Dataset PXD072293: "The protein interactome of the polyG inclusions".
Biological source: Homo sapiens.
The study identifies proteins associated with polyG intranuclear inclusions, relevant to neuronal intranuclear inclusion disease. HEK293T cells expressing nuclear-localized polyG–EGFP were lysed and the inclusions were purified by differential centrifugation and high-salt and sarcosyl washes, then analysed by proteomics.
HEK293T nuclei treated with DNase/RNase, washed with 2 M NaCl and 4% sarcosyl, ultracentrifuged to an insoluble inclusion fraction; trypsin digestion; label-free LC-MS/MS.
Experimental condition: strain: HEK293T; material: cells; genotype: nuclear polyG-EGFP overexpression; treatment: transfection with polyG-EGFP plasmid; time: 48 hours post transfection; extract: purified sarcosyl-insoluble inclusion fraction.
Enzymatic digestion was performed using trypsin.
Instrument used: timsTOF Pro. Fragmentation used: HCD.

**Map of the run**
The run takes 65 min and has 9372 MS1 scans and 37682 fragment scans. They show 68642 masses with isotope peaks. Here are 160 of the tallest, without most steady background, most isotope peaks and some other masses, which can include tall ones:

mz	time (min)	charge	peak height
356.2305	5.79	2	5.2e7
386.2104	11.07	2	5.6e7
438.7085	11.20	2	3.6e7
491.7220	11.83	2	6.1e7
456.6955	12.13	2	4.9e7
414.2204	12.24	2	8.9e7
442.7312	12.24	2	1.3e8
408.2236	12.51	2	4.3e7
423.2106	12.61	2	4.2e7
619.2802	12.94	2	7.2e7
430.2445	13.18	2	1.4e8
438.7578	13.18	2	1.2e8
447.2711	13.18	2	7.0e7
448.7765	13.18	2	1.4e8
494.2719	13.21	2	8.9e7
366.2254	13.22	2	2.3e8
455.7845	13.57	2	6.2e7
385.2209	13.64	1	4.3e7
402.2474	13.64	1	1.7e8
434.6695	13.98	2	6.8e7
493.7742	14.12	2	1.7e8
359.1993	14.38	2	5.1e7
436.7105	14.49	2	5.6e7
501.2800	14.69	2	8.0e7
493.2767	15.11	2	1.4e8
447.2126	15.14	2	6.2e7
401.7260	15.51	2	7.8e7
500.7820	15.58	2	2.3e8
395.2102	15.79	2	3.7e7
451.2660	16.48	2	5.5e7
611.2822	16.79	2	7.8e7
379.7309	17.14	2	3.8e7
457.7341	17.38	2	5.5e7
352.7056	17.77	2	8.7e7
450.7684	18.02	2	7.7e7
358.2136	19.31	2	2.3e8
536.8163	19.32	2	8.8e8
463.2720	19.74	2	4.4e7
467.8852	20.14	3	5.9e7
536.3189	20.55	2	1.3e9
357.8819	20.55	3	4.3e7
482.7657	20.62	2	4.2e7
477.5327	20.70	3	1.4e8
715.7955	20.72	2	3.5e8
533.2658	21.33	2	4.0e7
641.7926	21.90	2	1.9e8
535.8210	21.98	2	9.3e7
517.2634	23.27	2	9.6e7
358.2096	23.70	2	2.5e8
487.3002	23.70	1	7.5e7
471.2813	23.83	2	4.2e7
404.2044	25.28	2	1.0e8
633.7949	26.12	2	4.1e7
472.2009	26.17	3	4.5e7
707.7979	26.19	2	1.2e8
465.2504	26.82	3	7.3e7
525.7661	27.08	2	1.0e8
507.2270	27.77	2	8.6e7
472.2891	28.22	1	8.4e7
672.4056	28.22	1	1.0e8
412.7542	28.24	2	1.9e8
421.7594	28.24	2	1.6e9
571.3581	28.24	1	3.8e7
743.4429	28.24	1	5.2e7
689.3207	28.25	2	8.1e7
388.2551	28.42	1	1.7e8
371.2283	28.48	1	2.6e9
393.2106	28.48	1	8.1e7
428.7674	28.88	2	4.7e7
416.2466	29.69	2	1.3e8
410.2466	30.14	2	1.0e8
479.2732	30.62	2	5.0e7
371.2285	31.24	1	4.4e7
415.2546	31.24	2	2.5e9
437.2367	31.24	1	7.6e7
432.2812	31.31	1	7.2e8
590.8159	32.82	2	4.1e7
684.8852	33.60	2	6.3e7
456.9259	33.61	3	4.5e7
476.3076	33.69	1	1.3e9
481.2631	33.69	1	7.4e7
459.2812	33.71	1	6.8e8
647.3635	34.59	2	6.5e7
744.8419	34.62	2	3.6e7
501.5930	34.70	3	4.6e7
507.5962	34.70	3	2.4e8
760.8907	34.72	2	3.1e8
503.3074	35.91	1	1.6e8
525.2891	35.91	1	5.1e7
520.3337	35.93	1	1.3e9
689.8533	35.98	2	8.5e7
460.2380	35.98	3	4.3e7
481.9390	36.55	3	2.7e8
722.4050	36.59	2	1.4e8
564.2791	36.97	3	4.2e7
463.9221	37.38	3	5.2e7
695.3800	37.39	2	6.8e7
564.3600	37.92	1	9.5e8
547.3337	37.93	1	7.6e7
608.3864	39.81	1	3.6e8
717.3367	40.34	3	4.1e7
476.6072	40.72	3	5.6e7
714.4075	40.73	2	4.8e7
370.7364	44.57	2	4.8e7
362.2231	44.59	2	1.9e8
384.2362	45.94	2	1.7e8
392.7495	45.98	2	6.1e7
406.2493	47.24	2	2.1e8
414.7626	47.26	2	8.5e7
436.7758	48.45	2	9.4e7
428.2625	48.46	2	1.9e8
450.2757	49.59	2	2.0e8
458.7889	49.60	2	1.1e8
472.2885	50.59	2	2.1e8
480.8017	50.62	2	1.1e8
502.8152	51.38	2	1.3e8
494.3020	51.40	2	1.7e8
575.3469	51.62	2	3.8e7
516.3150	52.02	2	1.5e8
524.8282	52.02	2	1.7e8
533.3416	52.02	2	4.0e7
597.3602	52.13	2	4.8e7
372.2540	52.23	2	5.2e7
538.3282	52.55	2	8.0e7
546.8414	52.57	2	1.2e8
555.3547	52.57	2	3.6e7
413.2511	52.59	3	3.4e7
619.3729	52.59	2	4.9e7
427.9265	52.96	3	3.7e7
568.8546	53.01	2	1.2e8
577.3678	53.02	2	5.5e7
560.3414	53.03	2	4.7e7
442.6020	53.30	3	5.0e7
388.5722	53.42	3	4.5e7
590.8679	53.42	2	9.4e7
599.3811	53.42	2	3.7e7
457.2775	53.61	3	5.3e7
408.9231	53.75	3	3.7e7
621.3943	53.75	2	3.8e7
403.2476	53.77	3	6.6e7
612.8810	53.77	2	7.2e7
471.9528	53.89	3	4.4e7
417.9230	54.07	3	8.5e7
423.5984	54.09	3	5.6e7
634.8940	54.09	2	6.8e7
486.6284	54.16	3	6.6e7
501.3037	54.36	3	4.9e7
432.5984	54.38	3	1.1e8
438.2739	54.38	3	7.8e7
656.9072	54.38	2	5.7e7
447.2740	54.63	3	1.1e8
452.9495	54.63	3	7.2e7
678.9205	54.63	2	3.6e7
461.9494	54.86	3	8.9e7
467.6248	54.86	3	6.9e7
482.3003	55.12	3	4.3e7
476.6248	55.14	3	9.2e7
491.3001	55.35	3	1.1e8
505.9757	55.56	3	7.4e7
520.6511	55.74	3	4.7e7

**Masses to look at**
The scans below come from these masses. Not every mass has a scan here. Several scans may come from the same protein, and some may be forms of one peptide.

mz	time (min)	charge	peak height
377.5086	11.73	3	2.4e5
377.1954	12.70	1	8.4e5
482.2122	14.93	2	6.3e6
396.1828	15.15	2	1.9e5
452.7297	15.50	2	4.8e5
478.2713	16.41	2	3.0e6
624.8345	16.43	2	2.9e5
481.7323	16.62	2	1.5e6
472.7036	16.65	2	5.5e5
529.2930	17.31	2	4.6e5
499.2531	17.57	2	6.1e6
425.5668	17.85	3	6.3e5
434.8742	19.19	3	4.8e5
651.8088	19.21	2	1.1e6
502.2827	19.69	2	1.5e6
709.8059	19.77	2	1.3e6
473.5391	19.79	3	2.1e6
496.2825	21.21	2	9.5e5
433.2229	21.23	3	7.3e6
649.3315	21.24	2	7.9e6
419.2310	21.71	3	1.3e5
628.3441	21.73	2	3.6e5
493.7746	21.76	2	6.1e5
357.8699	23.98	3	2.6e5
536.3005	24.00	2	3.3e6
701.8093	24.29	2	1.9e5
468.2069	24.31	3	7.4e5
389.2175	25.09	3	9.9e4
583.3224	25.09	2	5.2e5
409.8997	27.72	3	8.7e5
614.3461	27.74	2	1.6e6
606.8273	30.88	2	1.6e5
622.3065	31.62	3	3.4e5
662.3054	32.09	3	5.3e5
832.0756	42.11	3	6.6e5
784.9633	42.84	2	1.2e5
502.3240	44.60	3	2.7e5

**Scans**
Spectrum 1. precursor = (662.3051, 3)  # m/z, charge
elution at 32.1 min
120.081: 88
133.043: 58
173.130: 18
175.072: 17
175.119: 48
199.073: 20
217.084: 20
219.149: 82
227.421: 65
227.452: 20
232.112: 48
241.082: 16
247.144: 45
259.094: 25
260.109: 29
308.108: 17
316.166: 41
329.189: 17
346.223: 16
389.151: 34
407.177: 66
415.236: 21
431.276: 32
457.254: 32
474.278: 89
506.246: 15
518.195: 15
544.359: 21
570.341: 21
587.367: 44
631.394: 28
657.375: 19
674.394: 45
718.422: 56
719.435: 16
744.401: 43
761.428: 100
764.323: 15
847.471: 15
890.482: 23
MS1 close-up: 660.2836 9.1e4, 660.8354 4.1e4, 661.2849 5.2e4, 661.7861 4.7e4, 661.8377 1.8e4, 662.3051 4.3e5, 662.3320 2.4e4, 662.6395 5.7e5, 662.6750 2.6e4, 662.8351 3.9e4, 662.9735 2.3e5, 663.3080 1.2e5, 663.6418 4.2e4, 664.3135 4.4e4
Candidate: VFC[+57.0215]VEEEDSESSLQK[+43.0058]R 0.90
Fragment matches:
120.081  imm. F
133.043  imm. C(cam)
175.072  int. SS
175.119  y1
199.073  int. SE-H2O
217.084  int. SE
219.149  a2
232.112  int. C[+57.0215]V-CO
241.082  int. EE-H2O
247.144  b2
259.094  int. EE
260.109  int. C[+57.0215]V
308.108  int. FC[+57.0215]
329.189  y2-NH3
346.223  y2
389.151  int. C[+57.0215]VE
407.177  b3
457.254  y3-NH3
474.278  y3
506.246  b4
518.195  int. C[+57.0215]VEE
570.341  y4-NH3
587.367  y4
657.375  y5-NH3
674.394  y5
744.401  y6-NH3
761.428  y6
764.323  b6
890.482  y7

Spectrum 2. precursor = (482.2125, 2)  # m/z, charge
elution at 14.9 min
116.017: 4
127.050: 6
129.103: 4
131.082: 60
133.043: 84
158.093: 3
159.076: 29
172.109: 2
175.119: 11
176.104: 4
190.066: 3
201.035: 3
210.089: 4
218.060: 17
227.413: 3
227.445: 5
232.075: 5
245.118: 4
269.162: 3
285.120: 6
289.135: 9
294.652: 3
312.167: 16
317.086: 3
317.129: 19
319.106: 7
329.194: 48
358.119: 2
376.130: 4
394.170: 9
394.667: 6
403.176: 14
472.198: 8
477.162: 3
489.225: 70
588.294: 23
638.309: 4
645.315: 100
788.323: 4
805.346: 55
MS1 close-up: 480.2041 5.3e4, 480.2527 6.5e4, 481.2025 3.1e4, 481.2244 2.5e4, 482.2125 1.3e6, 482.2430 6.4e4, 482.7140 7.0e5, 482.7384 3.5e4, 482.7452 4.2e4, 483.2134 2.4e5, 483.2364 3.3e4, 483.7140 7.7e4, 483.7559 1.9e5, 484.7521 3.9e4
Candidate: SAC[+57.0215]GVC[+57.0215]PGR 0.99
Fragment matches:
131.082  a2
133.043  imm. C(cam)
158.093  y1-NH3
159.076  b2
175.119  y1
190.066  int. C[+57.0215]G-CO
218.060  int. C[+57.0215]G
232.075  int. AC[+57.0215]
245.118  y4^2
294.652  y5^2
312.167  y3-NH3
317.129  int. C[+57.0215]GV
319.106  b3
329.194  y3
358.119  b4-H2O
376.130  b4
394.667  y7-NH3^2
403.176  y7^2
472.198  y4-NH3
477.162  int. C[+57.0215]GVC[+57.0215]
489.225  y4
588.294  y5
645.315  y6
788.323  y7-NH3
805.346  y7

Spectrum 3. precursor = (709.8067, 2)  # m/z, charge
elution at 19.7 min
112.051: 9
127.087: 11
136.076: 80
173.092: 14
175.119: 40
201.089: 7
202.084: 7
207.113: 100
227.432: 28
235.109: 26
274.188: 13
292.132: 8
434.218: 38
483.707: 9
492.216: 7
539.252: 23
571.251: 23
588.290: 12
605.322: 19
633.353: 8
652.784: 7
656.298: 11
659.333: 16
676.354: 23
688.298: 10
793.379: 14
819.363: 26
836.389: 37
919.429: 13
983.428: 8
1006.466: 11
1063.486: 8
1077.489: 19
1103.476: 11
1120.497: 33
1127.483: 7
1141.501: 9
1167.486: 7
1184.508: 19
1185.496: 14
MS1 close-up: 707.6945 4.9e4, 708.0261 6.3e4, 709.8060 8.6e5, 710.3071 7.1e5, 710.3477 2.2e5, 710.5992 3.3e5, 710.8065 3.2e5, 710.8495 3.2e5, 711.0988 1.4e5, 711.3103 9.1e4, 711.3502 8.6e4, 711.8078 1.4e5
Candidate: AYGGSM[+15.9949]C[+57.0215]AK[+43.0058]C[+57.0215]VR 0.90
Fragment matches:
136.076  imm. Y
175.119  y1
202.084  int. GGS
207.113  a2
235.109  b2
274.188  y2
292.132  b3
434.218  y3
483.707  y7-NH3^2
492.216  y7^2
588.290  y4-NH3
605.322  y4
659.333  y5-NH3
676.354  y5
819.363  y6-NH3
836.389  y6
919.429  y7-CH4SO
983.428  y7
1006.466  y8-CH4SO
1063.486  y9-CH4SO
1120.497  y10-CH4SO
1127.483  y9
1167.486  y10-NH3
1184.508  y10

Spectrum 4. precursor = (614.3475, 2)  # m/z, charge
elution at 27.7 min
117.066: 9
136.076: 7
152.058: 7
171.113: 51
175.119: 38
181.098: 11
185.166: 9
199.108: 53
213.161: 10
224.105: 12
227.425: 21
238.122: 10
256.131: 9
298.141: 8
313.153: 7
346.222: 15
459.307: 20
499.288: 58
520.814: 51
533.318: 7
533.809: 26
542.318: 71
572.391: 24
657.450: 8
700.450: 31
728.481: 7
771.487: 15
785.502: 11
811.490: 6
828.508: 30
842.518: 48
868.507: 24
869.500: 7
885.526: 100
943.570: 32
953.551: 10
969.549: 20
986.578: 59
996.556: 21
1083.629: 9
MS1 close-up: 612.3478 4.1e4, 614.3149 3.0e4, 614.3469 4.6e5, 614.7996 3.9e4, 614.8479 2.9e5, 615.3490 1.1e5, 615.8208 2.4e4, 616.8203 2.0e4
Candidate: GSPTGGAQLLK[+43.0058]R 0.90
Fragment matches:
117.066  a2
171.113  int. PT-CO
175.119  y1
181.098  int. PT-H2O
199.108  int. PT
224.105  b3-H2O
238.122  int. PTG-H2O
256.131  int. PTG
313.153  int. PTGG
346.222  y2
459.307  y3
533.318  y10-H2O^2
533.809  y10-NH3^2
542.318  y10^2
572.391  y4
700.450  y5
771.487  y6
811.490  y7-NH3
828.508  y7
868.507  y8-NH3
885.526  y8
969.549  y9-NH3
986.578  y9
1083.629  y10

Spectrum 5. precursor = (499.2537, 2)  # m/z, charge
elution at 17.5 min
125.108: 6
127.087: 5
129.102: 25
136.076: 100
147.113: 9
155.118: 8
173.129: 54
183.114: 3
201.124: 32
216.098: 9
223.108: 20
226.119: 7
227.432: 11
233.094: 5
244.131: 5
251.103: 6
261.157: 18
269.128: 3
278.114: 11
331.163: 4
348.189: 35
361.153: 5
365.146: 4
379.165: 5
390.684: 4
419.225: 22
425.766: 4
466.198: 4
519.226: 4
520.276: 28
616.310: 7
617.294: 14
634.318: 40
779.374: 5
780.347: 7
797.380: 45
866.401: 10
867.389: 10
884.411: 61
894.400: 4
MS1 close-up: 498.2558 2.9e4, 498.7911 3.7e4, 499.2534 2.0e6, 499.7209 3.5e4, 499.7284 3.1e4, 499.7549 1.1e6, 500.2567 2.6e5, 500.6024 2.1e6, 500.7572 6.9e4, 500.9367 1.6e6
Candidate: LSYNTASNK 0.99
Fragment matches:
129.102  y1-H2O
136.076  imm. Y
147.113  y1
173.129  a2
183.114  b2-H2O
201.124  b2
216.098  int. NT
223.108  int. SY-CO
233.094  int. SY-H2O
244.131  y2-NH3
251.103  int. SY
261.157  y2
278.114  int. YN
331.163  y3-NH3
348.189  y3
361.153  int. YNT-H2O
365.146  int. SYN
379.165  int. YNT
390.684  y7-NH3^2
419.225  y4
520.276  y5
616.310  y6-H2O
617.294  y6-NH3
634.318  y6
779.374  y7-H2O
780.347  y7-NH3
797.380  y7
866.401  y8-H2O
867.389  y8-NH3
884.411  y8

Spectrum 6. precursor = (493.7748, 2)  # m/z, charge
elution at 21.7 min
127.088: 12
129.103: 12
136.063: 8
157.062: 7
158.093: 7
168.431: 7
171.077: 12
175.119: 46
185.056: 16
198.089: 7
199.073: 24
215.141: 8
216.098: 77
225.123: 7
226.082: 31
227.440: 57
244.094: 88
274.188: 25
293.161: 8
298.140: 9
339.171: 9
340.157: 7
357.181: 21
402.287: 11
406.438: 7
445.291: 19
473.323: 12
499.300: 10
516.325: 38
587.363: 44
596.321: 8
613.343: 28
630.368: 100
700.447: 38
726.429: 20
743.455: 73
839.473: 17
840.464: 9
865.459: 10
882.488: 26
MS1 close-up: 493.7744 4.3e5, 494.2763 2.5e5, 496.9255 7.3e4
Candidate: NELNAK[+43.0058]VR 0.90
Fragment matches:
158.093  y1-NH3
175.119  y1
216.098  a2
226.082  b2-H2O
244.094  b2
274.188  y2
339.171  b3-H2O
340.157  b3-NH3
357.181  b3
445.291  y3
499.300  y4-NH3
516.325  y4
613.343  y5-NH3
630.368  y5
726.429  y6-NH3
743.455  y6

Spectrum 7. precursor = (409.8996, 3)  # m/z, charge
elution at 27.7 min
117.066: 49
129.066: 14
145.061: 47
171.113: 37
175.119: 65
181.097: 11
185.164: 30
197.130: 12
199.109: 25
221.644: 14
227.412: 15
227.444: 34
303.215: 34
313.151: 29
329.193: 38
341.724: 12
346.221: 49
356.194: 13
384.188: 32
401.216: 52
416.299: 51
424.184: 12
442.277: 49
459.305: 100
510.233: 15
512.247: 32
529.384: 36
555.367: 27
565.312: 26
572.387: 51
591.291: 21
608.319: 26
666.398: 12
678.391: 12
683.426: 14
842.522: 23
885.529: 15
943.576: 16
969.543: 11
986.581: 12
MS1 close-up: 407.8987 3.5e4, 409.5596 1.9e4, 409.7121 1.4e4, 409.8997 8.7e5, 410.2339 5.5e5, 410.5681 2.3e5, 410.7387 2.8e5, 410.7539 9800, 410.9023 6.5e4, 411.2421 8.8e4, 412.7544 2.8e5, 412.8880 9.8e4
The same neutral mass as scan 4, at another charge and at about the same time. Shared peaks include scan 4's y1, y2, y3, y4, y8 and y9.
Candidate: GSPTGGAQLLK[+43.0058]R 0.90
Fragment matches:
117.066  a2
129.066  int. GA
145.061  b2
171.113  int. PT-CO
175.119  y1
181.097  int. PT-H2O
199.109  int. PT
221.644  y3-NH3^2
313.151  int. PTGG
329.193  y2-NH3
346.221  y2
384.188  int. PTGGA
442.277  y3-NH3
459.305  y3
510.233  b7-H2O
512.247  int. PTGGAQ
555.367  y4-NH3
572.387  y4
683.426  y5-NH3
885.529  y8
969.543  y9-NH3
986.581  y9

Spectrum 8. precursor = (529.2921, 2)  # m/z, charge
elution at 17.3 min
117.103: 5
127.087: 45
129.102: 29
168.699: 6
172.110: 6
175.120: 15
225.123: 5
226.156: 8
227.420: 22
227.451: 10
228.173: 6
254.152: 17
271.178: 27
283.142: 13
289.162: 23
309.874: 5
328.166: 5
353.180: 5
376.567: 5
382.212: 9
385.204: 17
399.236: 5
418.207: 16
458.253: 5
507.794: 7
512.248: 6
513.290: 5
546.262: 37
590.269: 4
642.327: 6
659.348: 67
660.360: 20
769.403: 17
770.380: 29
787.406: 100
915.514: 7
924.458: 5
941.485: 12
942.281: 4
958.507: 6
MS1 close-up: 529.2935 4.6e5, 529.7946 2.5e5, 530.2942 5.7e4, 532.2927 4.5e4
Candidate: VK[+43.0058]QLQENR 0.80; or [+43.0058]-VKQLQENR 0.05
These differ only in where the modification sits.
Fragment matches (top candidate):
175.120  y1
254.152  b2-NH3
271.178  b2
289.162  y2
382.212  b3-NH3
385.204  y6-H2O^2
399.236  b3
418.207  y3
546.262  y4
642.327  y5-NH3
659.348  y5
769.403  y6-H2O
770.380  y6-NH3
787.406  y6
941.485  y7-NH3
958.507  y7

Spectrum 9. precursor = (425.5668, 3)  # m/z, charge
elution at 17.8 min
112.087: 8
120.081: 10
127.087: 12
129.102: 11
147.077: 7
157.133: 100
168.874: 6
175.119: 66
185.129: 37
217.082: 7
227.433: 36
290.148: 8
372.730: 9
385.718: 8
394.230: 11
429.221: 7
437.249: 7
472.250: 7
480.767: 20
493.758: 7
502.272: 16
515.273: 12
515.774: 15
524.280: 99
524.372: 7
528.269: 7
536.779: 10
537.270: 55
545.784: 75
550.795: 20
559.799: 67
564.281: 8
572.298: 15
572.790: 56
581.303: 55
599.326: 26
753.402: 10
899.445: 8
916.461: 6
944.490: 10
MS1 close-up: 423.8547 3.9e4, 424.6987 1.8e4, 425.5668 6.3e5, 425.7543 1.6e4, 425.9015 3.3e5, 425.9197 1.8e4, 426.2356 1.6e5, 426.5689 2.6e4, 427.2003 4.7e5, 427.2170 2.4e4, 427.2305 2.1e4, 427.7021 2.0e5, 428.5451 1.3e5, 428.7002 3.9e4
Candidate: LASSEK[+43.0058]GIRDR 0.70; or none of these 0.30
Fragment matches:
112.087  imm. R-NH3
157.133  a2
175.119  y1
185.129  b2
217.082  int. SE
290.148  y2
385.718  y6-NH3^2
394.230  y6^2
429.221  y3-NH3
493.758  y8-NH3^2
502.272  y8^2
536.779  y9-H2O^2
537.270  y9-NH3^2
545.784  y9^2
550.795  b10^2
572.298  y10-H2O^2
572.790  y10-NH3^2
581.303  y10^2
599.326  y5-NH3

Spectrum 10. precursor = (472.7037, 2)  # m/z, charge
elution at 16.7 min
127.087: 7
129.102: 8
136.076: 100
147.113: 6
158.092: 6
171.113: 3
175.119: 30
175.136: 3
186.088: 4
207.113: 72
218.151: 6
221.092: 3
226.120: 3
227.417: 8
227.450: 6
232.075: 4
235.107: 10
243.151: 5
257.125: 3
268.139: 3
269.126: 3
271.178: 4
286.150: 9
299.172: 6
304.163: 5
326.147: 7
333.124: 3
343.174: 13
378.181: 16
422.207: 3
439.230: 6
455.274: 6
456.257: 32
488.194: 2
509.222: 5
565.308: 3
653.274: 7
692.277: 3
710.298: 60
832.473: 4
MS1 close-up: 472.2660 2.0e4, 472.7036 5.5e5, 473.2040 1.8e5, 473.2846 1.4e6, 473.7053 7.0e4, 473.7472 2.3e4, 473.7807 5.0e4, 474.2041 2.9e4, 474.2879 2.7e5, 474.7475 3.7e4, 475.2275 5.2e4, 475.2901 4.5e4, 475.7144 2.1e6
Compared with scan 3, the neutral mass is about 474.21 Da lighter. Recurring here: scan 3's b2. Shifted by that mass: scan 3's y7 to 509.222 (y4 here), y9 to 653.274 (y6 here), y10 to 710.298 (y7 here).
Candidate: AYGGSMC[+57.0215]AK 0.99
Fragment matches:
129.102  y1-H2O
136.076  imm. Y
147.113  y1
207.113  a2
218.151  y2
221.092  int. YG
232.075  int. C[+57.0215]A
235.107  b2
333.124  int. GGSM
378.181  y3
509.222  y4
653.274  y6
710.298  y7

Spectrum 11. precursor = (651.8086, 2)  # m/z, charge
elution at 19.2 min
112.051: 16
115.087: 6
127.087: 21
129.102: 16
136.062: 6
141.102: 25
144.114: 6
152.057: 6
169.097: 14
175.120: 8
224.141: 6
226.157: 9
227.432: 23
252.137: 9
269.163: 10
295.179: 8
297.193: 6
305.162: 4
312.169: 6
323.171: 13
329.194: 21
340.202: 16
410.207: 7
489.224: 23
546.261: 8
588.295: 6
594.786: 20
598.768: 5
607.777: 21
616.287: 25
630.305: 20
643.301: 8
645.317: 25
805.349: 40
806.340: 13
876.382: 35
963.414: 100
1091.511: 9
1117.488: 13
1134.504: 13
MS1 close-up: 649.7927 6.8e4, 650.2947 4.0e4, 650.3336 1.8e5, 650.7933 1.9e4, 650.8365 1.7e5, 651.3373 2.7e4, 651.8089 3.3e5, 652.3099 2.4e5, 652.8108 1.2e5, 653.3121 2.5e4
Compared with scan 2, the neutral mass is about 339.19 Da heavier. Shared peaks include that scan's y1, y3, y4, y5, y6 and y7.
Candidate: APK[+43.0058]SAC[+57.0215]GVC[+57.0215]PGR 0.85; or [+43.0058]-APKSAC[+57.0215]GVC[+57.0215]PGR 0.05
These differ only in where the modification sits.
Fragment matches (top candidate):
141.102  a2
169.097  b2
175.120  y1
269.163  int. PK[+43.0058]
312.169  y3-NH3
323.171  b3-NH3
329.194  y3
340.202  b3
410.207  b4-NH3
489.224  y4
588.295  y5
607.777  y11-NH3^2
616.287  y11^2
643.301  precursor-NH3^2
645.317  y6
805.349  y7
876.382  y8
963.414  y9
1117.488  y10-NH3
1134.504  y10

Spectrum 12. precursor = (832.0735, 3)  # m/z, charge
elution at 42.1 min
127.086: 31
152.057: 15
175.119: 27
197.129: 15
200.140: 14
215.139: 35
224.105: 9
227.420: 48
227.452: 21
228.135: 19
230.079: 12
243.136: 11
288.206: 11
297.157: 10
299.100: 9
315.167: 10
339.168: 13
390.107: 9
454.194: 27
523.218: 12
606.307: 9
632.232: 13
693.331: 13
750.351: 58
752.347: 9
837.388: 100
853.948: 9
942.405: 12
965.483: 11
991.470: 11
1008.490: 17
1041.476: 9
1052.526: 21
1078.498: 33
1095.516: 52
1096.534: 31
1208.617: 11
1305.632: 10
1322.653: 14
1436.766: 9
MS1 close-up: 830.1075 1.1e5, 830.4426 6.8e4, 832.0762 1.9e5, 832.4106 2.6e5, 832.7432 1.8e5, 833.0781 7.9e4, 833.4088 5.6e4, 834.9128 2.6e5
Candidate: EINDC[+57.0215]IGGTVLNISK[+43.0058]SGSC[+57.0215]SAIR 0.90
Fragment matches:
175.119  y1
200.140  int. IN-CO
215.139  a2
228.135  int. IN
230.079  int. ND
243.136  b2
288.206  y2
297.157  int. NIS-H2O
315.167  int. NIS
339.168  b3-H2O
390.107  int. NDC[+57.0215]
454.194  b4-H2O
606.307  y5
632.232  b5
693.331  y6
750.351  y7
837.388  y8
942.405  b9-H2O
991.470  y9-NH3
1008.490  y9
1041.476  b10-H2O
1078.498  y10-NH3
1095.516  y10
1208.617  y11
1305.632  y12-NH3
1322.653  y12

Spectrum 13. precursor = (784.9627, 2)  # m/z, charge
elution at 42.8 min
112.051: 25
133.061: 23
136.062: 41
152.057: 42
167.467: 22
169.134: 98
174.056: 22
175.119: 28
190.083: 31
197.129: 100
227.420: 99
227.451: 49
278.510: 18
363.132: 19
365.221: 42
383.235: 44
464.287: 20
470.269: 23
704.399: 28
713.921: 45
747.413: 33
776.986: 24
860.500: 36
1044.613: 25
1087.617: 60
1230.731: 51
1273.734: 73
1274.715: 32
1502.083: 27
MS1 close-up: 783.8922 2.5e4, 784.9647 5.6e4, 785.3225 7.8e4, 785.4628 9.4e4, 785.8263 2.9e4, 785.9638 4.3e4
Candidate: VPVSVNLLSK[+43.0058]NLSR 0.75; or none of these 0.25
Fragment matches:
169.134  a2
175.119  y1
197.129  b2
365.221  b4-H2O
383.235  b4
464.287  b5-H2O
747.413  y6
860.500  y7
1087.617  y9
1273.734  y11

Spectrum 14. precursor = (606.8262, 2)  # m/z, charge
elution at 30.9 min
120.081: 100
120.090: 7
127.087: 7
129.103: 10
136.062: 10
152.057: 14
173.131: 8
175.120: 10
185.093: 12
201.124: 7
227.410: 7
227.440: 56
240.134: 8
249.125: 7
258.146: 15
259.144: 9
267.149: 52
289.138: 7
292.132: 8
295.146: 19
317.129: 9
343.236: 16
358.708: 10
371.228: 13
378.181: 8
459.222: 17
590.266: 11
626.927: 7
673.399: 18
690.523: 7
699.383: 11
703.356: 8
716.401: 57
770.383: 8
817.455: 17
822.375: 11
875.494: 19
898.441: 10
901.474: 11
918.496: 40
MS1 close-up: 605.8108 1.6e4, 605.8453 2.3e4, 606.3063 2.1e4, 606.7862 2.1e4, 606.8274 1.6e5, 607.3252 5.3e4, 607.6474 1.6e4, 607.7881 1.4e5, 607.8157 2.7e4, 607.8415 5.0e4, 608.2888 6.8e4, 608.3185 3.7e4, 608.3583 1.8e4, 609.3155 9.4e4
Candidate: FFTTPSK[+43.0058]SVR 0.40; or none of these 0.60
Fragment matches:
120.081  imm. F
175.120  y1
185.093  int. PS
249.125  int. FT
259.144  int. SK[+43.0058]
267.149  a2
295.146  b2
358.708  y6^2
378.181  b3-H2O
699.383  y6-NH3
716.401  y6
817.455  y7
901.474  y8-NH3
918.496  y8

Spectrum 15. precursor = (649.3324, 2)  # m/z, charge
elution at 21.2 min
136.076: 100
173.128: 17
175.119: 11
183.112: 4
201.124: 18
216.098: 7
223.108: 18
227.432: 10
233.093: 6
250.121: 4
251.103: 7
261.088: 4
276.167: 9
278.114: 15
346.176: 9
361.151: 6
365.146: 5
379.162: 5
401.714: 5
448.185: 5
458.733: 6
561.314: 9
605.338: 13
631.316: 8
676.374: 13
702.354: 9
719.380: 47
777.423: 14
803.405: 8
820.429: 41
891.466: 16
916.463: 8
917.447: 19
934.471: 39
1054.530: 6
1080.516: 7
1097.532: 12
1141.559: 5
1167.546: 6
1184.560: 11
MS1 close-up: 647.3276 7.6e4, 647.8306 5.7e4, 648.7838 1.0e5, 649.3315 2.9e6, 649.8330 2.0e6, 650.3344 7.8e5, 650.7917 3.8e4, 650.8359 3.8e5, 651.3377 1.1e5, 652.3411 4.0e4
Compared with scan 5, this peptide measures about 300.16 Da heavier. Recurring here: scan 5's b2. Shifted by that mass: scan 5's y2 to 561.314 (y4 here), y4 to 719.380 (y6 here), y5 to 820.429 (y7 here), y6 to 934.471 (y8 here), y7 to 1097.532 (y9 here).
Candidate: LSYNTASNK[+43.0058]TR 0.90
Fragment matches:
136.076  imm. Y
173.128  a2
175.119  y1
183.112  b2-H2O
201.124  b2
216.098  int. NT
223.108  int. SY-CO
233.093  int. SY-H2O
250.121  int. YN-CO
251.103  int. SY
276.167  y2
278.114  int. YN
346.176  b3-H2O
361.151  int. YNT-H2O
365.146  int. SYN
379.162  int. YNT
401.714  y7-H2O^2
458.733  y8-H2O^2
561.314  y4
631.316  y5-NH3
702.354  y6-NH3
719.380  y6
803.405  y7-NH3
820.429  y7
916.463  y8-H2O
917.447  y8-NH3
934.471  y8
1080.516  y9-NH3
1097.532  y9
1167.546  y10-NH3
1184.560  y10

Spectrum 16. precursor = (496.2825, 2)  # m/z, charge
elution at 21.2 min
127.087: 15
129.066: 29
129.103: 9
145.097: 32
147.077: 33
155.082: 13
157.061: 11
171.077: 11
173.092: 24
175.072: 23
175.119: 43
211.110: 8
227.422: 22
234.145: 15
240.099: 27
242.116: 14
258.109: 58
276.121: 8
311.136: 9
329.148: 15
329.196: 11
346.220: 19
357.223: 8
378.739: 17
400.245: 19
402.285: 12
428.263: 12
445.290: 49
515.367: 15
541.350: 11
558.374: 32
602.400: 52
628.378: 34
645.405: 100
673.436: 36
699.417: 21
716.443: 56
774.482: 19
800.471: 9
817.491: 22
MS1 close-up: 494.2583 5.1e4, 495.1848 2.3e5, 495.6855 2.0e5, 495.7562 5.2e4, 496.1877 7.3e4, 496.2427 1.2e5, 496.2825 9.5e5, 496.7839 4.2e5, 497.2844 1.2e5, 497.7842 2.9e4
Candidate: SSTASLVK[+43.0058]R 0.90
Fragment matches:
145.097  int. TA-CO
147.077  a2
155.082  int. TA-H2O
157.061  b2-H2O
173.092  int. TA
175.072  b2
175.119  y1
258.109  b3-H2O
276.121  b3
329.148  b4-H2O
329.196  y2-NH3
346.220  y2
400.245  y7-H2O^2
428.263  y3-NH3
445.290  y3
541.350  y4-NH3
558.374  y4
628.378  y5-NH3
645.405  y5
699.417  y6-NH3
716.443  y6
800.471  y7-NH3
817.491  y7

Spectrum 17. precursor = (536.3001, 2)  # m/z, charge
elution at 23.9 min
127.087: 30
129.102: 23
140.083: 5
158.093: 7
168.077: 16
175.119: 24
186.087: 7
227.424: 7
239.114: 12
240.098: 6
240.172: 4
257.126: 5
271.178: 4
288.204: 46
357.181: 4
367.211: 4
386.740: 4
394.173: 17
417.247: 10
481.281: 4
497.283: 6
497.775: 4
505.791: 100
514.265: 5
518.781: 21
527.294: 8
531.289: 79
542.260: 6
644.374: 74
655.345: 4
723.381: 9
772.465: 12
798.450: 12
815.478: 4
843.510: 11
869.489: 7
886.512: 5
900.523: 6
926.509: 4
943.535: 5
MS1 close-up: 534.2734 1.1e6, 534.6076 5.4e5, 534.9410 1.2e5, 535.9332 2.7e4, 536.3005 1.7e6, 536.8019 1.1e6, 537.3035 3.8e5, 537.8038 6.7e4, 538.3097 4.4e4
Candidate: QGAK[+43.0058]INEIR 0.90
Fragment matches:
158.093  a2
168.077  b2-H2O
175.119  y1
186.087  b2
239.114  b3-H2O
240.098  b3-NH3
257.126  b3
271.178  y2-NH3
288.204  y2
357.181  int. INE
417.247  y3
514.265  y4-NH3
527.294  precursor-H2O^2
531.289  y4
644.374  y5
798.450  y6-NH3
815.478  y6
869.489  y7-NH3
886.512  y7
926.509  y8-NH3
943.535  y8

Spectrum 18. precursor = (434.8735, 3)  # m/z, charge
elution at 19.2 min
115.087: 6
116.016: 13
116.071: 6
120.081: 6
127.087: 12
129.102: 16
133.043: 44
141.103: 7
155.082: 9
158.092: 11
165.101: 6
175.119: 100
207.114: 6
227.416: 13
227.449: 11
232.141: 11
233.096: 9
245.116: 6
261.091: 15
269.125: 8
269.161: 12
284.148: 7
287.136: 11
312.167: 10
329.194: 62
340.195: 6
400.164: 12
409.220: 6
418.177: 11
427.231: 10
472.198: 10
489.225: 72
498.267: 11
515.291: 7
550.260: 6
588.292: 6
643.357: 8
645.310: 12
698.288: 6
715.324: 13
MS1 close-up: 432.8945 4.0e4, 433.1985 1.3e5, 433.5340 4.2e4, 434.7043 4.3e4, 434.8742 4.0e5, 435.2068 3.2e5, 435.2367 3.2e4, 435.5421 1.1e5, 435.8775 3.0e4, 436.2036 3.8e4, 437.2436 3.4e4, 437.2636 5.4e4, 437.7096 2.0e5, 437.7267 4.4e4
Same neutral mass as scan 11, in a different charge state and at about the same time. A modification may sit on another residue here, which would move the fragments between the two sites. The peaks in common include scan 11's b3, y1, y3, y4, y5 and y6.
Candidate: [+43.0058]-APKSAC[+57.0215]GVC[+57.0215]PGR 0.65; or APK[+43.0058]SAC[+57.0215]GVC[+57.0215]PGR 0.25
These differ only in where the modification sits.
Fragment matches (top candidate):
127.087  int. PG-CO
133.043  imm. C(cam)
155.082  int. PG
158.092  y1-NH3
165.101  y3^2
175.119  y1
232.141  y2
245.116  y4^2
312.167  y3-NH3
329.194  y3
340.195  b3
409.220  b4-H2O
427.231  b4
472.198  y4-NH3
489.225  y4
498.267  b5
588.292  y5
645.310  y6
698.288  b7-NH3
715.324  b7

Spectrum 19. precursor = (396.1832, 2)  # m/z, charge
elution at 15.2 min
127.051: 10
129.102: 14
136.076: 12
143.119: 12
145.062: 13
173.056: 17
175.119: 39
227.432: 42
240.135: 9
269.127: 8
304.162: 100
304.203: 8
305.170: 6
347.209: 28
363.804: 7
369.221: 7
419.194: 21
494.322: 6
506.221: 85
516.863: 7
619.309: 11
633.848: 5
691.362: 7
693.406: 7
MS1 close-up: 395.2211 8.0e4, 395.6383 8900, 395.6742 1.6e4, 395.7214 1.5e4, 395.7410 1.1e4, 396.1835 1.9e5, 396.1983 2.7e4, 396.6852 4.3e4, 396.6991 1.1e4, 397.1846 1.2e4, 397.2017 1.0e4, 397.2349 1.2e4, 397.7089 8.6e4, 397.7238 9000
Candidate: DGLSDER 0.99
Fragment matches:
145.062  a2
173.056  b2
175.119  y1
304.162  y2
419.194  y3
506.221  y4
619.309  y5

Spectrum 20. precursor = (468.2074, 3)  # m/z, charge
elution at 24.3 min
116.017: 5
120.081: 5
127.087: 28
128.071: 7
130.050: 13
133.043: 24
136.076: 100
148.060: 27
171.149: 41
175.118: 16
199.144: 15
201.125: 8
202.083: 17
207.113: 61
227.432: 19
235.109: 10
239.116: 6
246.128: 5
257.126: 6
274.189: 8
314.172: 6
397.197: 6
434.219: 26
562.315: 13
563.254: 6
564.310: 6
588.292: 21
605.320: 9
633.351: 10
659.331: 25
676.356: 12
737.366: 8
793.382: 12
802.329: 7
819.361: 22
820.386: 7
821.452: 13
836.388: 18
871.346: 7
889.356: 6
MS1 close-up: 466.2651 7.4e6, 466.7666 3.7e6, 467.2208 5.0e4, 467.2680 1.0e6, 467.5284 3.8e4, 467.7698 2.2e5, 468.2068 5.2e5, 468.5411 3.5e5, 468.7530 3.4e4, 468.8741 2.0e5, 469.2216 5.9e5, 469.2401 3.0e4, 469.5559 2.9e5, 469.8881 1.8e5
Relative to scan 3, the neutral mass is about 16.00 Da lighter. Recurring here: scan 3's b2, y1, y2, y3, y4, y5 and y6.
Candidate: AYGGSMC[+57.0215]AK[+43.0058]C[+57.0215]VR 0.85; or none of these 0.15
Fragment matches:
133.043  imm. C(cam)
136.076  imm. Y
175.118  y1
202.083  int. GGS
207.113  a2
235.109  b2
274.189  y2
434.219  y3
588.292  y4-NH3
605.320  y4
659.331  y5-NH3
676.356  y5
819.361  y6-NH3
836.388  y6

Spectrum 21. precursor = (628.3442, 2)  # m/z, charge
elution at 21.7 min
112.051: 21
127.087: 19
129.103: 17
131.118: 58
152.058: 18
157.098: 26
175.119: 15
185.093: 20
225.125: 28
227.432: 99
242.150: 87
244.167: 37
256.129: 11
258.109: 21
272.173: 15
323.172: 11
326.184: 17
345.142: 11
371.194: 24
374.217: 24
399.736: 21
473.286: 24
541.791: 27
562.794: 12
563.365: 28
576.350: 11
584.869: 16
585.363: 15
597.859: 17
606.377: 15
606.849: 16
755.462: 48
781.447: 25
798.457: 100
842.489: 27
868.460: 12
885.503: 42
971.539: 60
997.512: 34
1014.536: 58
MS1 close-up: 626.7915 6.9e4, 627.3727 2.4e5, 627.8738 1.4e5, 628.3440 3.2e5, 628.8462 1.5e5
Candidate: IQESPGK[+43.0058]VAAGR 0.85; or none of these 0.15
Fragment matches:
157.098  int. SP-CO
175.119  y1
185.093  int. SP
225.125  b2-NH3
242.150  b2
258.109  int. QE
326.184  int. PGK[+43.0058]
345.142  int. QES
371.194  b3
374.217  y4
399.736  y8^2
473.286  y5
562.794  y11-H2O^2
781.447  y8-NH3
798.457  y8
868.460  y9-NH3
885.503  y9
997.512  y10-NH3
1014.536  y10

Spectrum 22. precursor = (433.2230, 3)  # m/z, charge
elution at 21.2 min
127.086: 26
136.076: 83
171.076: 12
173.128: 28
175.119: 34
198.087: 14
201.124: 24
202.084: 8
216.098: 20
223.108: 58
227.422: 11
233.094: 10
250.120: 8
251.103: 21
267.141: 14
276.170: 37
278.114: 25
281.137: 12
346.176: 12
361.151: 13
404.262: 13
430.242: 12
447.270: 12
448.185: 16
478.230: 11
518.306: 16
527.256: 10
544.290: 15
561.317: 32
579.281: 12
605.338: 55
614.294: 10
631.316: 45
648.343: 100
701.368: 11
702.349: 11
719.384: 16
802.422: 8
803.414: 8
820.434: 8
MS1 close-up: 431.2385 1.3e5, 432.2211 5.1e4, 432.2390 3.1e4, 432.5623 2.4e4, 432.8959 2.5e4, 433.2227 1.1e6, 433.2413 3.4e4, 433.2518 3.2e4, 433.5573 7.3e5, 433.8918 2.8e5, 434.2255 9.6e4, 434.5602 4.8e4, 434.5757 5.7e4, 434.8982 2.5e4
Same neutral mass as scan 15, in a different charge state and at about the same time. Recurring here: that scan's b2, y1, y2, y4, y6 and y7.
Candidate: LSYNTASNK[+43.0058]TR 0.90
Fragment matches:
136.076  imm. Y
173.128  a2
175.119  y1
198.087  int. NT-H2O
201.124  b2
202.084  int. SN
216.098  int. NT
223.108  int. SY-CO
233.094  int. SY-H2O
250.120  int. YN-CO
251.103  int. SY
276.170  y2
278.114  int. YN
346.176  b3-H2O
430.242  y3-NH3
447.270  y3
478.230  b4
544.290  y4-NH3
561.317  y4
579.281  b5
631.316  y5-NH3
648.343  y5
701.368  y6-H2O
702.349  y6-NH3
719.384  y6
802.422  y7-H2O
803.414  y7-NH3
820.434  y7

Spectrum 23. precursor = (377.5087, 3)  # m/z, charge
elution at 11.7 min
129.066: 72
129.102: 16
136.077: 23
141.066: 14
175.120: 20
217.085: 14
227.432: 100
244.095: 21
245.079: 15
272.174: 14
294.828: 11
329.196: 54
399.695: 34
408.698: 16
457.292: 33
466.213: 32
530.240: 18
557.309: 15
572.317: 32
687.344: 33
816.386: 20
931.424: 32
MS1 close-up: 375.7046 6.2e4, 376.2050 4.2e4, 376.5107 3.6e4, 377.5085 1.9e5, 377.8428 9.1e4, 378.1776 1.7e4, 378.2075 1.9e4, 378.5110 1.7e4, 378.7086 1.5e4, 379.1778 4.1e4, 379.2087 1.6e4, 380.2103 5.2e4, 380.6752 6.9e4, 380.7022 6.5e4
Candidate: AGADEDDKGPR 0.99
Fragment matches:
129.066  b2
175.120  y1
217.085  int. DE-CO
244.095  int. GAD
245.079  int. DE
272.174  y2
329.196  y3
399.695  y7-H2O^2
408.698  y7^2
457.292  y4
466.213  y8^2
530.240  y10^2
572.317  y5
687.344  y6
816.386  y7
931.424  y8

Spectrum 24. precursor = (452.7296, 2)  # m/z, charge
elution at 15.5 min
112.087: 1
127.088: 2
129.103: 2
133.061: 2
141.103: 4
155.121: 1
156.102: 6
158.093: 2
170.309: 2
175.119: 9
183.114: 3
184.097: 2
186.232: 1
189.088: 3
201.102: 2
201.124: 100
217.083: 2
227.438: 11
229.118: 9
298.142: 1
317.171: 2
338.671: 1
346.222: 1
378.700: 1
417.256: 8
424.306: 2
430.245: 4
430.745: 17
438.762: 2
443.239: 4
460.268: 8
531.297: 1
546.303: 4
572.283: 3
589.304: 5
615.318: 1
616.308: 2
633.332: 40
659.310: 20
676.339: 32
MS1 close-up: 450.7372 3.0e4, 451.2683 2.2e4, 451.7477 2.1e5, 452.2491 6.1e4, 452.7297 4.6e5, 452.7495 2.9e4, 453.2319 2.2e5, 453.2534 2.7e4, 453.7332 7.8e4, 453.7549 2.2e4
Candidate: DISENK[+43.0058]R 0.90
Fragment matches:
112.087  imm. R-NH3
158.093  y1-NH3
175.119  y1
189.088  int. SE-CO
201.124  a2
217.083  int. SE
229.118  b2
298.142  b3-H2O
338.671  y5^2
346.222  y2
443.239  y3-NH3
460.268  y3
572.283  y4-NH3
589.304  y4
659.310  y5-NH3
676.339  y5

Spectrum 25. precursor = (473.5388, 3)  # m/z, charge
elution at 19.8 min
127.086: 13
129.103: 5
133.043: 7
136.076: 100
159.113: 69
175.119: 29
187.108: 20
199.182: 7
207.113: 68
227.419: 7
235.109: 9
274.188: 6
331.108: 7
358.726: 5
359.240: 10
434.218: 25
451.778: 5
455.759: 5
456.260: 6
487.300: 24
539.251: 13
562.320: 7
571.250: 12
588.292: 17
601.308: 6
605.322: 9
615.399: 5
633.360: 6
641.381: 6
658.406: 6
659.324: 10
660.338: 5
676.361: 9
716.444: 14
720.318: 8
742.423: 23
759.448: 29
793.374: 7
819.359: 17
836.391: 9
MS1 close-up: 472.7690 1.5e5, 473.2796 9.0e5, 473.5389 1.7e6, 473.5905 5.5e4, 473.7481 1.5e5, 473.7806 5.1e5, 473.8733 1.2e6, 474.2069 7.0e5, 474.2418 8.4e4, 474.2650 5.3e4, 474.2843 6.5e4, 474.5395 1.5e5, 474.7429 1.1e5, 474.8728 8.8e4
Same neutral mass as scan 3, in a different charge state and at about the same time. The peaks in common include that scan's b2, y1, y2, y3, y4, y5 and y6.
Candidate: AYGGSM[+15.9949]C[+57.0215]AK[+43.0058]C[+57.0215]VR 0.90
Fragment matches:
133.043  imm. C(cam)
136.076  imm. Y
175.119  y1
207.113  a2
235.109  b2
274.188  y2
434.218  y3
588.292  y4-NH3
605.322  y4
659.324  y5-NH3
676.361  y5
819.359  y6-NH3
836.391  y6

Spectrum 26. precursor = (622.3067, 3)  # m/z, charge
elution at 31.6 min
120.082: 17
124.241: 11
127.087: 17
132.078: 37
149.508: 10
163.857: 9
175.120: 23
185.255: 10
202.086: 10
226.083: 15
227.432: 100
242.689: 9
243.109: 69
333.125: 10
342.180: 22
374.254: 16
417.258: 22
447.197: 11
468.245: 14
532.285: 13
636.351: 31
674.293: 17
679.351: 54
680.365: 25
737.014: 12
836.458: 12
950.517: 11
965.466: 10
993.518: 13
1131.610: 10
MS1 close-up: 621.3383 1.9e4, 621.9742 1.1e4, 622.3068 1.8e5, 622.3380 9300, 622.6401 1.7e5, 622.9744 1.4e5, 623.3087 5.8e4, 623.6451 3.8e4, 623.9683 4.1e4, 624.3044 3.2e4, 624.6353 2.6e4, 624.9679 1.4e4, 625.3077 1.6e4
Candidate: NQVAM[+15.9949]NPTNTVFDAK[+43.0058]R 0.90
Fragment matches:
120.082  imm. F
175.120  y1
226.083  b2-NH3
243.109  b2
333.125  int. AM[+15.9949]N
342.180  b3
417.258  y3
532.285  y4
674.293  b6
679.351  y5
993.518  y8

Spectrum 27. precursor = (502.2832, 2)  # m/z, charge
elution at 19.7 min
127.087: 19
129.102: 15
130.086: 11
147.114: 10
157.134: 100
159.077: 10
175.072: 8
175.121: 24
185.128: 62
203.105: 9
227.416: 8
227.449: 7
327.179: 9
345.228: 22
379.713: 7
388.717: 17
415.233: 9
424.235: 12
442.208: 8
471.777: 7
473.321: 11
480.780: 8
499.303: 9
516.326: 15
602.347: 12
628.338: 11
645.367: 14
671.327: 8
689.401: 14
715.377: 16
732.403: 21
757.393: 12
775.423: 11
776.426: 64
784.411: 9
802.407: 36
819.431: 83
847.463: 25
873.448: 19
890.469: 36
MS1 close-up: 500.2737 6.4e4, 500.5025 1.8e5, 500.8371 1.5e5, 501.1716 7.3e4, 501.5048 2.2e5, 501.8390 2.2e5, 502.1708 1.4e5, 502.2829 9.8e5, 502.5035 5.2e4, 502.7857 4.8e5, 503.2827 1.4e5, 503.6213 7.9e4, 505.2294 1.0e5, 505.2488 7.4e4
Candidate: LASSEK[+43.0058]GIR 0.90
Fragment matches:
157.134  a2
159.077  int. AS
175.072  int. SS
175.121  y1
185.128  b2
345.228  y3
499.303  y4-NH3
516.326  y4
628.338  y5-NH3
645.367  y5
715.377  y6-NH3
732.403  y6
802.407  y7-NH3
819.431  y7
873.448  y8-NH3
890.469  y8

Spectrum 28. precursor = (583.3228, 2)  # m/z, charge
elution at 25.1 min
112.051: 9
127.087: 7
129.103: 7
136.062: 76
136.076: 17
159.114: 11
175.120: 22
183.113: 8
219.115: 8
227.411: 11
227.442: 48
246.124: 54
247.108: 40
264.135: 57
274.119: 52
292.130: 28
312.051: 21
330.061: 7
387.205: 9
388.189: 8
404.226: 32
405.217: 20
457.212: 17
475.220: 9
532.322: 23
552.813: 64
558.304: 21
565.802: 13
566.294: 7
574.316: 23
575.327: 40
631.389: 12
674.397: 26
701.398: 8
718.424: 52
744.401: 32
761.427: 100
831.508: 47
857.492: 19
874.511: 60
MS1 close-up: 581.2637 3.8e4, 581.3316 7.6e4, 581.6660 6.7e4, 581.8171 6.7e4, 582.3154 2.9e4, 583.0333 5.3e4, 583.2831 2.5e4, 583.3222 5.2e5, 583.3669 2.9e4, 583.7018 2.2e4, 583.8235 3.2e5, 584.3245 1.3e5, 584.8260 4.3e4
Candidate: QYISVK[+43.0058]TQR 0.90
Fragment matches:
136.076  imm. Y
175.120  y1
264.135  a2
274.119  b2-H2O
292.130  b2
387.205  b3-H2O
388.189  b3-NH3
404.226  y3
405.217  b3
475.220  b4-NH3
558.304  y4-NH3
574.316  precursor-H2O^2
575.327  y4
674.397  y5
744.401  b6-H2O
761.427  y6
857.492  y7-NH3
874.511  y7

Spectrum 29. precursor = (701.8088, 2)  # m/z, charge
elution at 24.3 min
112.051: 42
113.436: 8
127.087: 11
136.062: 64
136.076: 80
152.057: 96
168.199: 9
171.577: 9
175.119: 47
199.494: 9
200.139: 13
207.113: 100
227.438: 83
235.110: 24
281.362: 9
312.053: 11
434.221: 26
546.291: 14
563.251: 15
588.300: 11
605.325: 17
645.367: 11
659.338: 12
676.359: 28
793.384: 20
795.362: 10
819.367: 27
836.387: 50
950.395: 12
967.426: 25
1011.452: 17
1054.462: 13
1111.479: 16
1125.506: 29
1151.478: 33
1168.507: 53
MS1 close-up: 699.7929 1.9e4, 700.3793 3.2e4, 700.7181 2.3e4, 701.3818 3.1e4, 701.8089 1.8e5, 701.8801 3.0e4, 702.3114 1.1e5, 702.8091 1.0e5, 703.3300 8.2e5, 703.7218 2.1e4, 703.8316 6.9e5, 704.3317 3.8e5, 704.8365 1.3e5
Same neutral mass as scan 20, at another charge and at about the same time. Recurring here: that scan's b2, y1, y3, y4, y5 and y6.
Candidate: AYGGSMC[+57.0215]AK[+43.0058]C[+57.0215]VR 0.90
Fragment matches:
136.076  imm. Y
175.119  y1
207.113  a2
235.110  b2
434.221  y3
588.300  y4-NH3
605.325  y4
659.338  y5-NH3
676.359  y5
819.367  y6-NH3
836.387  y6
950.395  y7-NH3
967.426  y7
1054.462  y8
1111.479  y9
1151.478  y10-NH3
1168.507  y10

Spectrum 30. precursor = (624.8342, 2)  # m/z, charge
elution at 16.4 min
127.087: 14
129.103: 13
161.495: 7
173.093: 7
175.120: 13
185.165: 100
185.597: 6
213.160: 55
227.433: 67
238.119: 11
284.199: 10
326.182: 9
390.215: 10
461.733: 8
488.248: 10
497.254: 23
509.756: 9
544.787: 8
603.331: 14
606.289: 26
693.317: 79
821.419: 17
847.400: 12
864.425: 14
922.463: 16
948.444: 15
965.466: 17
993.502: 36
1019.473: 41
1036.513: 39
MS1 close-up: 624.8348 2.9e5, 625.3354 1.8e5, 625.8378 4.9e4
Candidate: VIATK[+43.0058]SSEQSR 0.90
Fragment matches:
173.093  int. AT
175.120  y1
185.165  a2
213.160  b2
284.199  b3
390.215  y3
509.756  y9-H2O^2
606.289  y5
693.317  y6
847.400  y7-NH3
864.425  y7
948.444  y8-NH3
965.466  y8
1019.473  y9-NH3
1036.513  y9

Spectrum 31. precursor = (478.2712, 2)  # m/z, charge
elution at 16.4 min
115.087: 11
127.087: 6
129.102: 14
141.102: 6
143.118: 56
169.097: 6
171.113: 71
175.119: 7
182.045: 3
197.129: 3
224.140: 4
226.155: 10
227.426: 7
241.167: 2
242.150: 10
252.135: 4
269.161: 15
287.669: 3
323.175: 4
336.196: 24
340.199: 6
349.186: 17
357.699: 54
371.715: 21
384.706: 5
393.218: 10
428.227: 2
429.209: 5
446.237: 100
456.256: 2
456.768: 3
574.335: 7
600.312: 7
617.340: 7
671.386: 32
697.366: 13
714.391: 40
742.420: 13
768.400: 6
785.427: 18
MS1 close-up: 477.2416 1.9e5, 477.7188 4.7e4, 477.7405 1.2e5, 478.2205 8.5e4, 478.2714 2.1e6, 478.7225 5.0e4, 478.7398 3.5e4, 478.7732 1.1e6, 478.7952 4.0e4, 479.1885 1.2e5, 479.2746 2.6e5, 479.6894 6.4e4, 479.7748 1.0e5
Candidate: AVAPK[+43.0058]PSSR 0.90
Fragment matches:
141.102  int. AP-CO
143.118  a2
169.097  int. AP
171.113  b2
175.119  y1
224.140  b3-H2O
241.167  int. PK[+43.0058]-CO
242.150  b3
269.161  int. PK[+43.0058]
340.199  int. APK[+43.0058]
349.186  y3
357.699  y6^2
384.706  y7-NH3^2
393.218  y7^2
428.227  y4-H2O
429.209  y4-NH3
446.237  y4
600.312  y5-NH3
617.340  y5
697.366  y6-NH3
714.391  y6
768.400  y7-NH3
785.427  y7

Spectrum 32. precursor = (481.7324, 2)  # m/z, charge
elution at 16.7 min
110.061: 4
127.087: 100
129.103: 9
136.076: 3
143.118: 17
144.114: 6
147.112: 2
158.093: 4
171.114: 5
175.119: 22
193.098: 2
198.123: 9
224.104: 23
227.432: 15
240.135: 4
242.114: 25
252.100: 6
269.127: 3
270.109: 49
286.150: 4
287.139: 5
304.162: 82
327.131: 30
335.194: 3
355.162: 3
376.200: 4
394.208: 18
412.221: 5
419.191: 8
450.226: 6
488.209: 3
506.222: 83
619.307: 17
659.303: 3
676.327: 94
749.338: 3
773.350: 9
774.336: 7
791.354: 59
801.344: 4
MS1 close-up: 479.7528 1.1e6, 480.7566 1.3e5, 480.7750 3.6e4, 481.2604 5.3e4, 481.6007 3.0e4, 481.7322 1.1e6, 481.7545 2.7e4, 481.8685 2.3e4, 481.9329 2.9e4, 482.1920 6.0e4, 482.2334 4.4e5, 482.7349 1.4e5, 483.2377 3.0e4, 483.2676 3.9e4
Relative to scan 19, this peptide measures about 171.10 Da heavier. The peaks in common include scan 19's y1, y2, y3, y4 and y5.
Candidate: K[+43.0058]DGLSDER 0.55; or [+43.0058]-KDGLSDER 0.35
These differ only in where the modification sits.
Fragment matches (top candidate):
143.118  int. GL-CO
144.114  a1
158.093  y1-NH3
171.114  int. GL
175.119  y1
269.127  b2-H2O
270.109  b2-NH3
286.150  y2-H2O
304.162  y2
327.131  b3-NH3
419.191  y3
488.209  y4-H2O
506.222  y4
619.307  y5
659.303  b6
676.327  y6
773.350  y7-H2O
791.354  y7

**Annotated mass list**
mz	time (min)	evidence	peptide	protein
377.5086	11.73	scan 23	AGADEDDKGPR	BRD2
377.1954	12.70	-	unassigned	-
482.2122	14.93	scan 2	SAC[+57.0215]GVC[+57.0215]PGR	RPL34
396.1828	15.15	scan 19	DGLSDER	RRP1B
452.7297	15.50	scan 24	DISENK[+43.0058]R	HSPA8 (or a close relative)
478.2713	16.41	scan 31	AVAPK[+43.0058]PSSR	NDUFS7
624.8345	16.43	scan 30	VIATK[+43.0058]SSEQSR	BAZ1A
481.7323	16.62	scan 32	K[+43.0058]DGLSDER (site uncertain)	RRP1B
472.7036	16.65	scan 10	AYGGSMC[+57.0215]AK	RPL34
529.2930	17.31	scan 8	VK[+43.0058]QLQENR (site uncertain)	DHX37
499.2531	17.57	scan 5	LSYNTASNK	RPL34
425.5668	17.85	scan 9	LASSEK[+43.0058]GIRDR (uncertain)	RRP1B, if the peptide is right
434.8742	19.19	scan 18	[+43.0058]-APKSAC[+57.0215]GVC[+57.0215]PGR (site uncertain)	RPL34
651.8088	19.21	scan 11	APK[+43.0058]SAC[+57.0215]GVC[+57.0215]PGR (site uncertain)	RPL34
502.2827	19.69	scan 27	LASSEK[+43.0058]GIR	RRP1B
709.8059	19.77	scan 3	AYGGSM[+15.9949]C[+57.0215]AK[+43.0058]C[+57.0215]VR	RPL34
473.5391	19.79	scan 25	AYGGSM[+15.9949]C[+57.0215]AK[+43.0058]C[+57.0215]VR	RPL34
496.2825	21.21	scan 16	SSTASLVK[+43.0058]R	WDR46
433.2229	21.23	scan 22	LSYNTASNK[+43.0058]TR	RPL34
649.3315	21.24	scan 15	LSYNTASNK[+43.0058]TR	RPL34
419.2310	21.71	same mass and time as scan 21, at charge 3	IQESPGK[+43.0058]VAAGR	MCM2
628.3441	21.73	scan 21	IQESPGK[+43.0058]VAAGR	MCM2
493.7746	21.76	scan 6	NELNAK[+43.0058]VR	PSMC5
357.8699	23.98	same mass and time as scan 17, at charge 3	QGAK[+43.0058]INEIR	PCBP2
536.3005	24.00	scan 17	QGAK[+43.0058]INEIR	PCBP2
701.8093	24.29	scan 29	AYGGSMC[+57.0215]AK[+43.0058]C[+57.0215]VR	RPL34
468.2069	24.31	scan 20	AYGGSMC[+57.0215]AK[+43.0058]C[+57.0215]VR	RPL34
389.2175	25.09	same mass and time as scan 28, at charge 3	QYISVK[+43.0058]TQR	RRP1B
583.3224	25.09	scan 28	QYISVK[+43.0058]TQR	RRP1B
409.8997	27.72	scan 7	GSPTGGAQLLK[+43.0058]R	RRP1B
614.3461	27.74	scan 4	GSPTGGAQLLK[+43.0058]R	RRP1B
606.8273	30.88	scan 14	FFTTPSK[+43.0058]SVR (only a guess)	RSL1D1, if the peptide is right
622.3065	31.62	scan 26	NQVAM[+15.9949]NPTNTVFDAK[+43.0058]R	HSPA8
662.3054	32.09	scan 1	VFC[+57.0215]VEEEDSESSLQK[+43.0058]R	RRP1B
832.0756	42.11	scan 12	EINDC[+57.0215]IGGTVLNISK[+43.0058]SGSC[+57.0215]SAIR	RSL1D1
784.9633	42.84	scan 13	VPVSVNLLSK[+43.0058]NLSR (uncertain)	RSL1D1, if the peptide is right
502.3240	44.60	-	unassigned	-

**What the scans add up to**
- Scans 1, 4, 7, 19, 27, 28 and 32: 6 peptides of Ribosomal RNA processing protein 1 homolog B (RRP1B, Q14684). These scans cover residues 16-24, 33-41, 274-281, 384-399 and 512-523 of its 758 residues. Scan 9 may belong here too.
- Scans 2, 3, 5, 10, 11, 15, 18, 20, 22, 25 and 29: 6 peptides of Large ribosomal subunit protein eL34 (RPL34, P49207). These scans cover residues 11-21, 41-52 and 77-88 of its 117 residues.
- Scans 24 and 26: 2 peptides of Heat shock cognate 71 kDa protein (HSPA8, P11142). These scans cover residues 57-72 and 252-258 of its 646 residues. 1 of the peptides could also come from a close relative.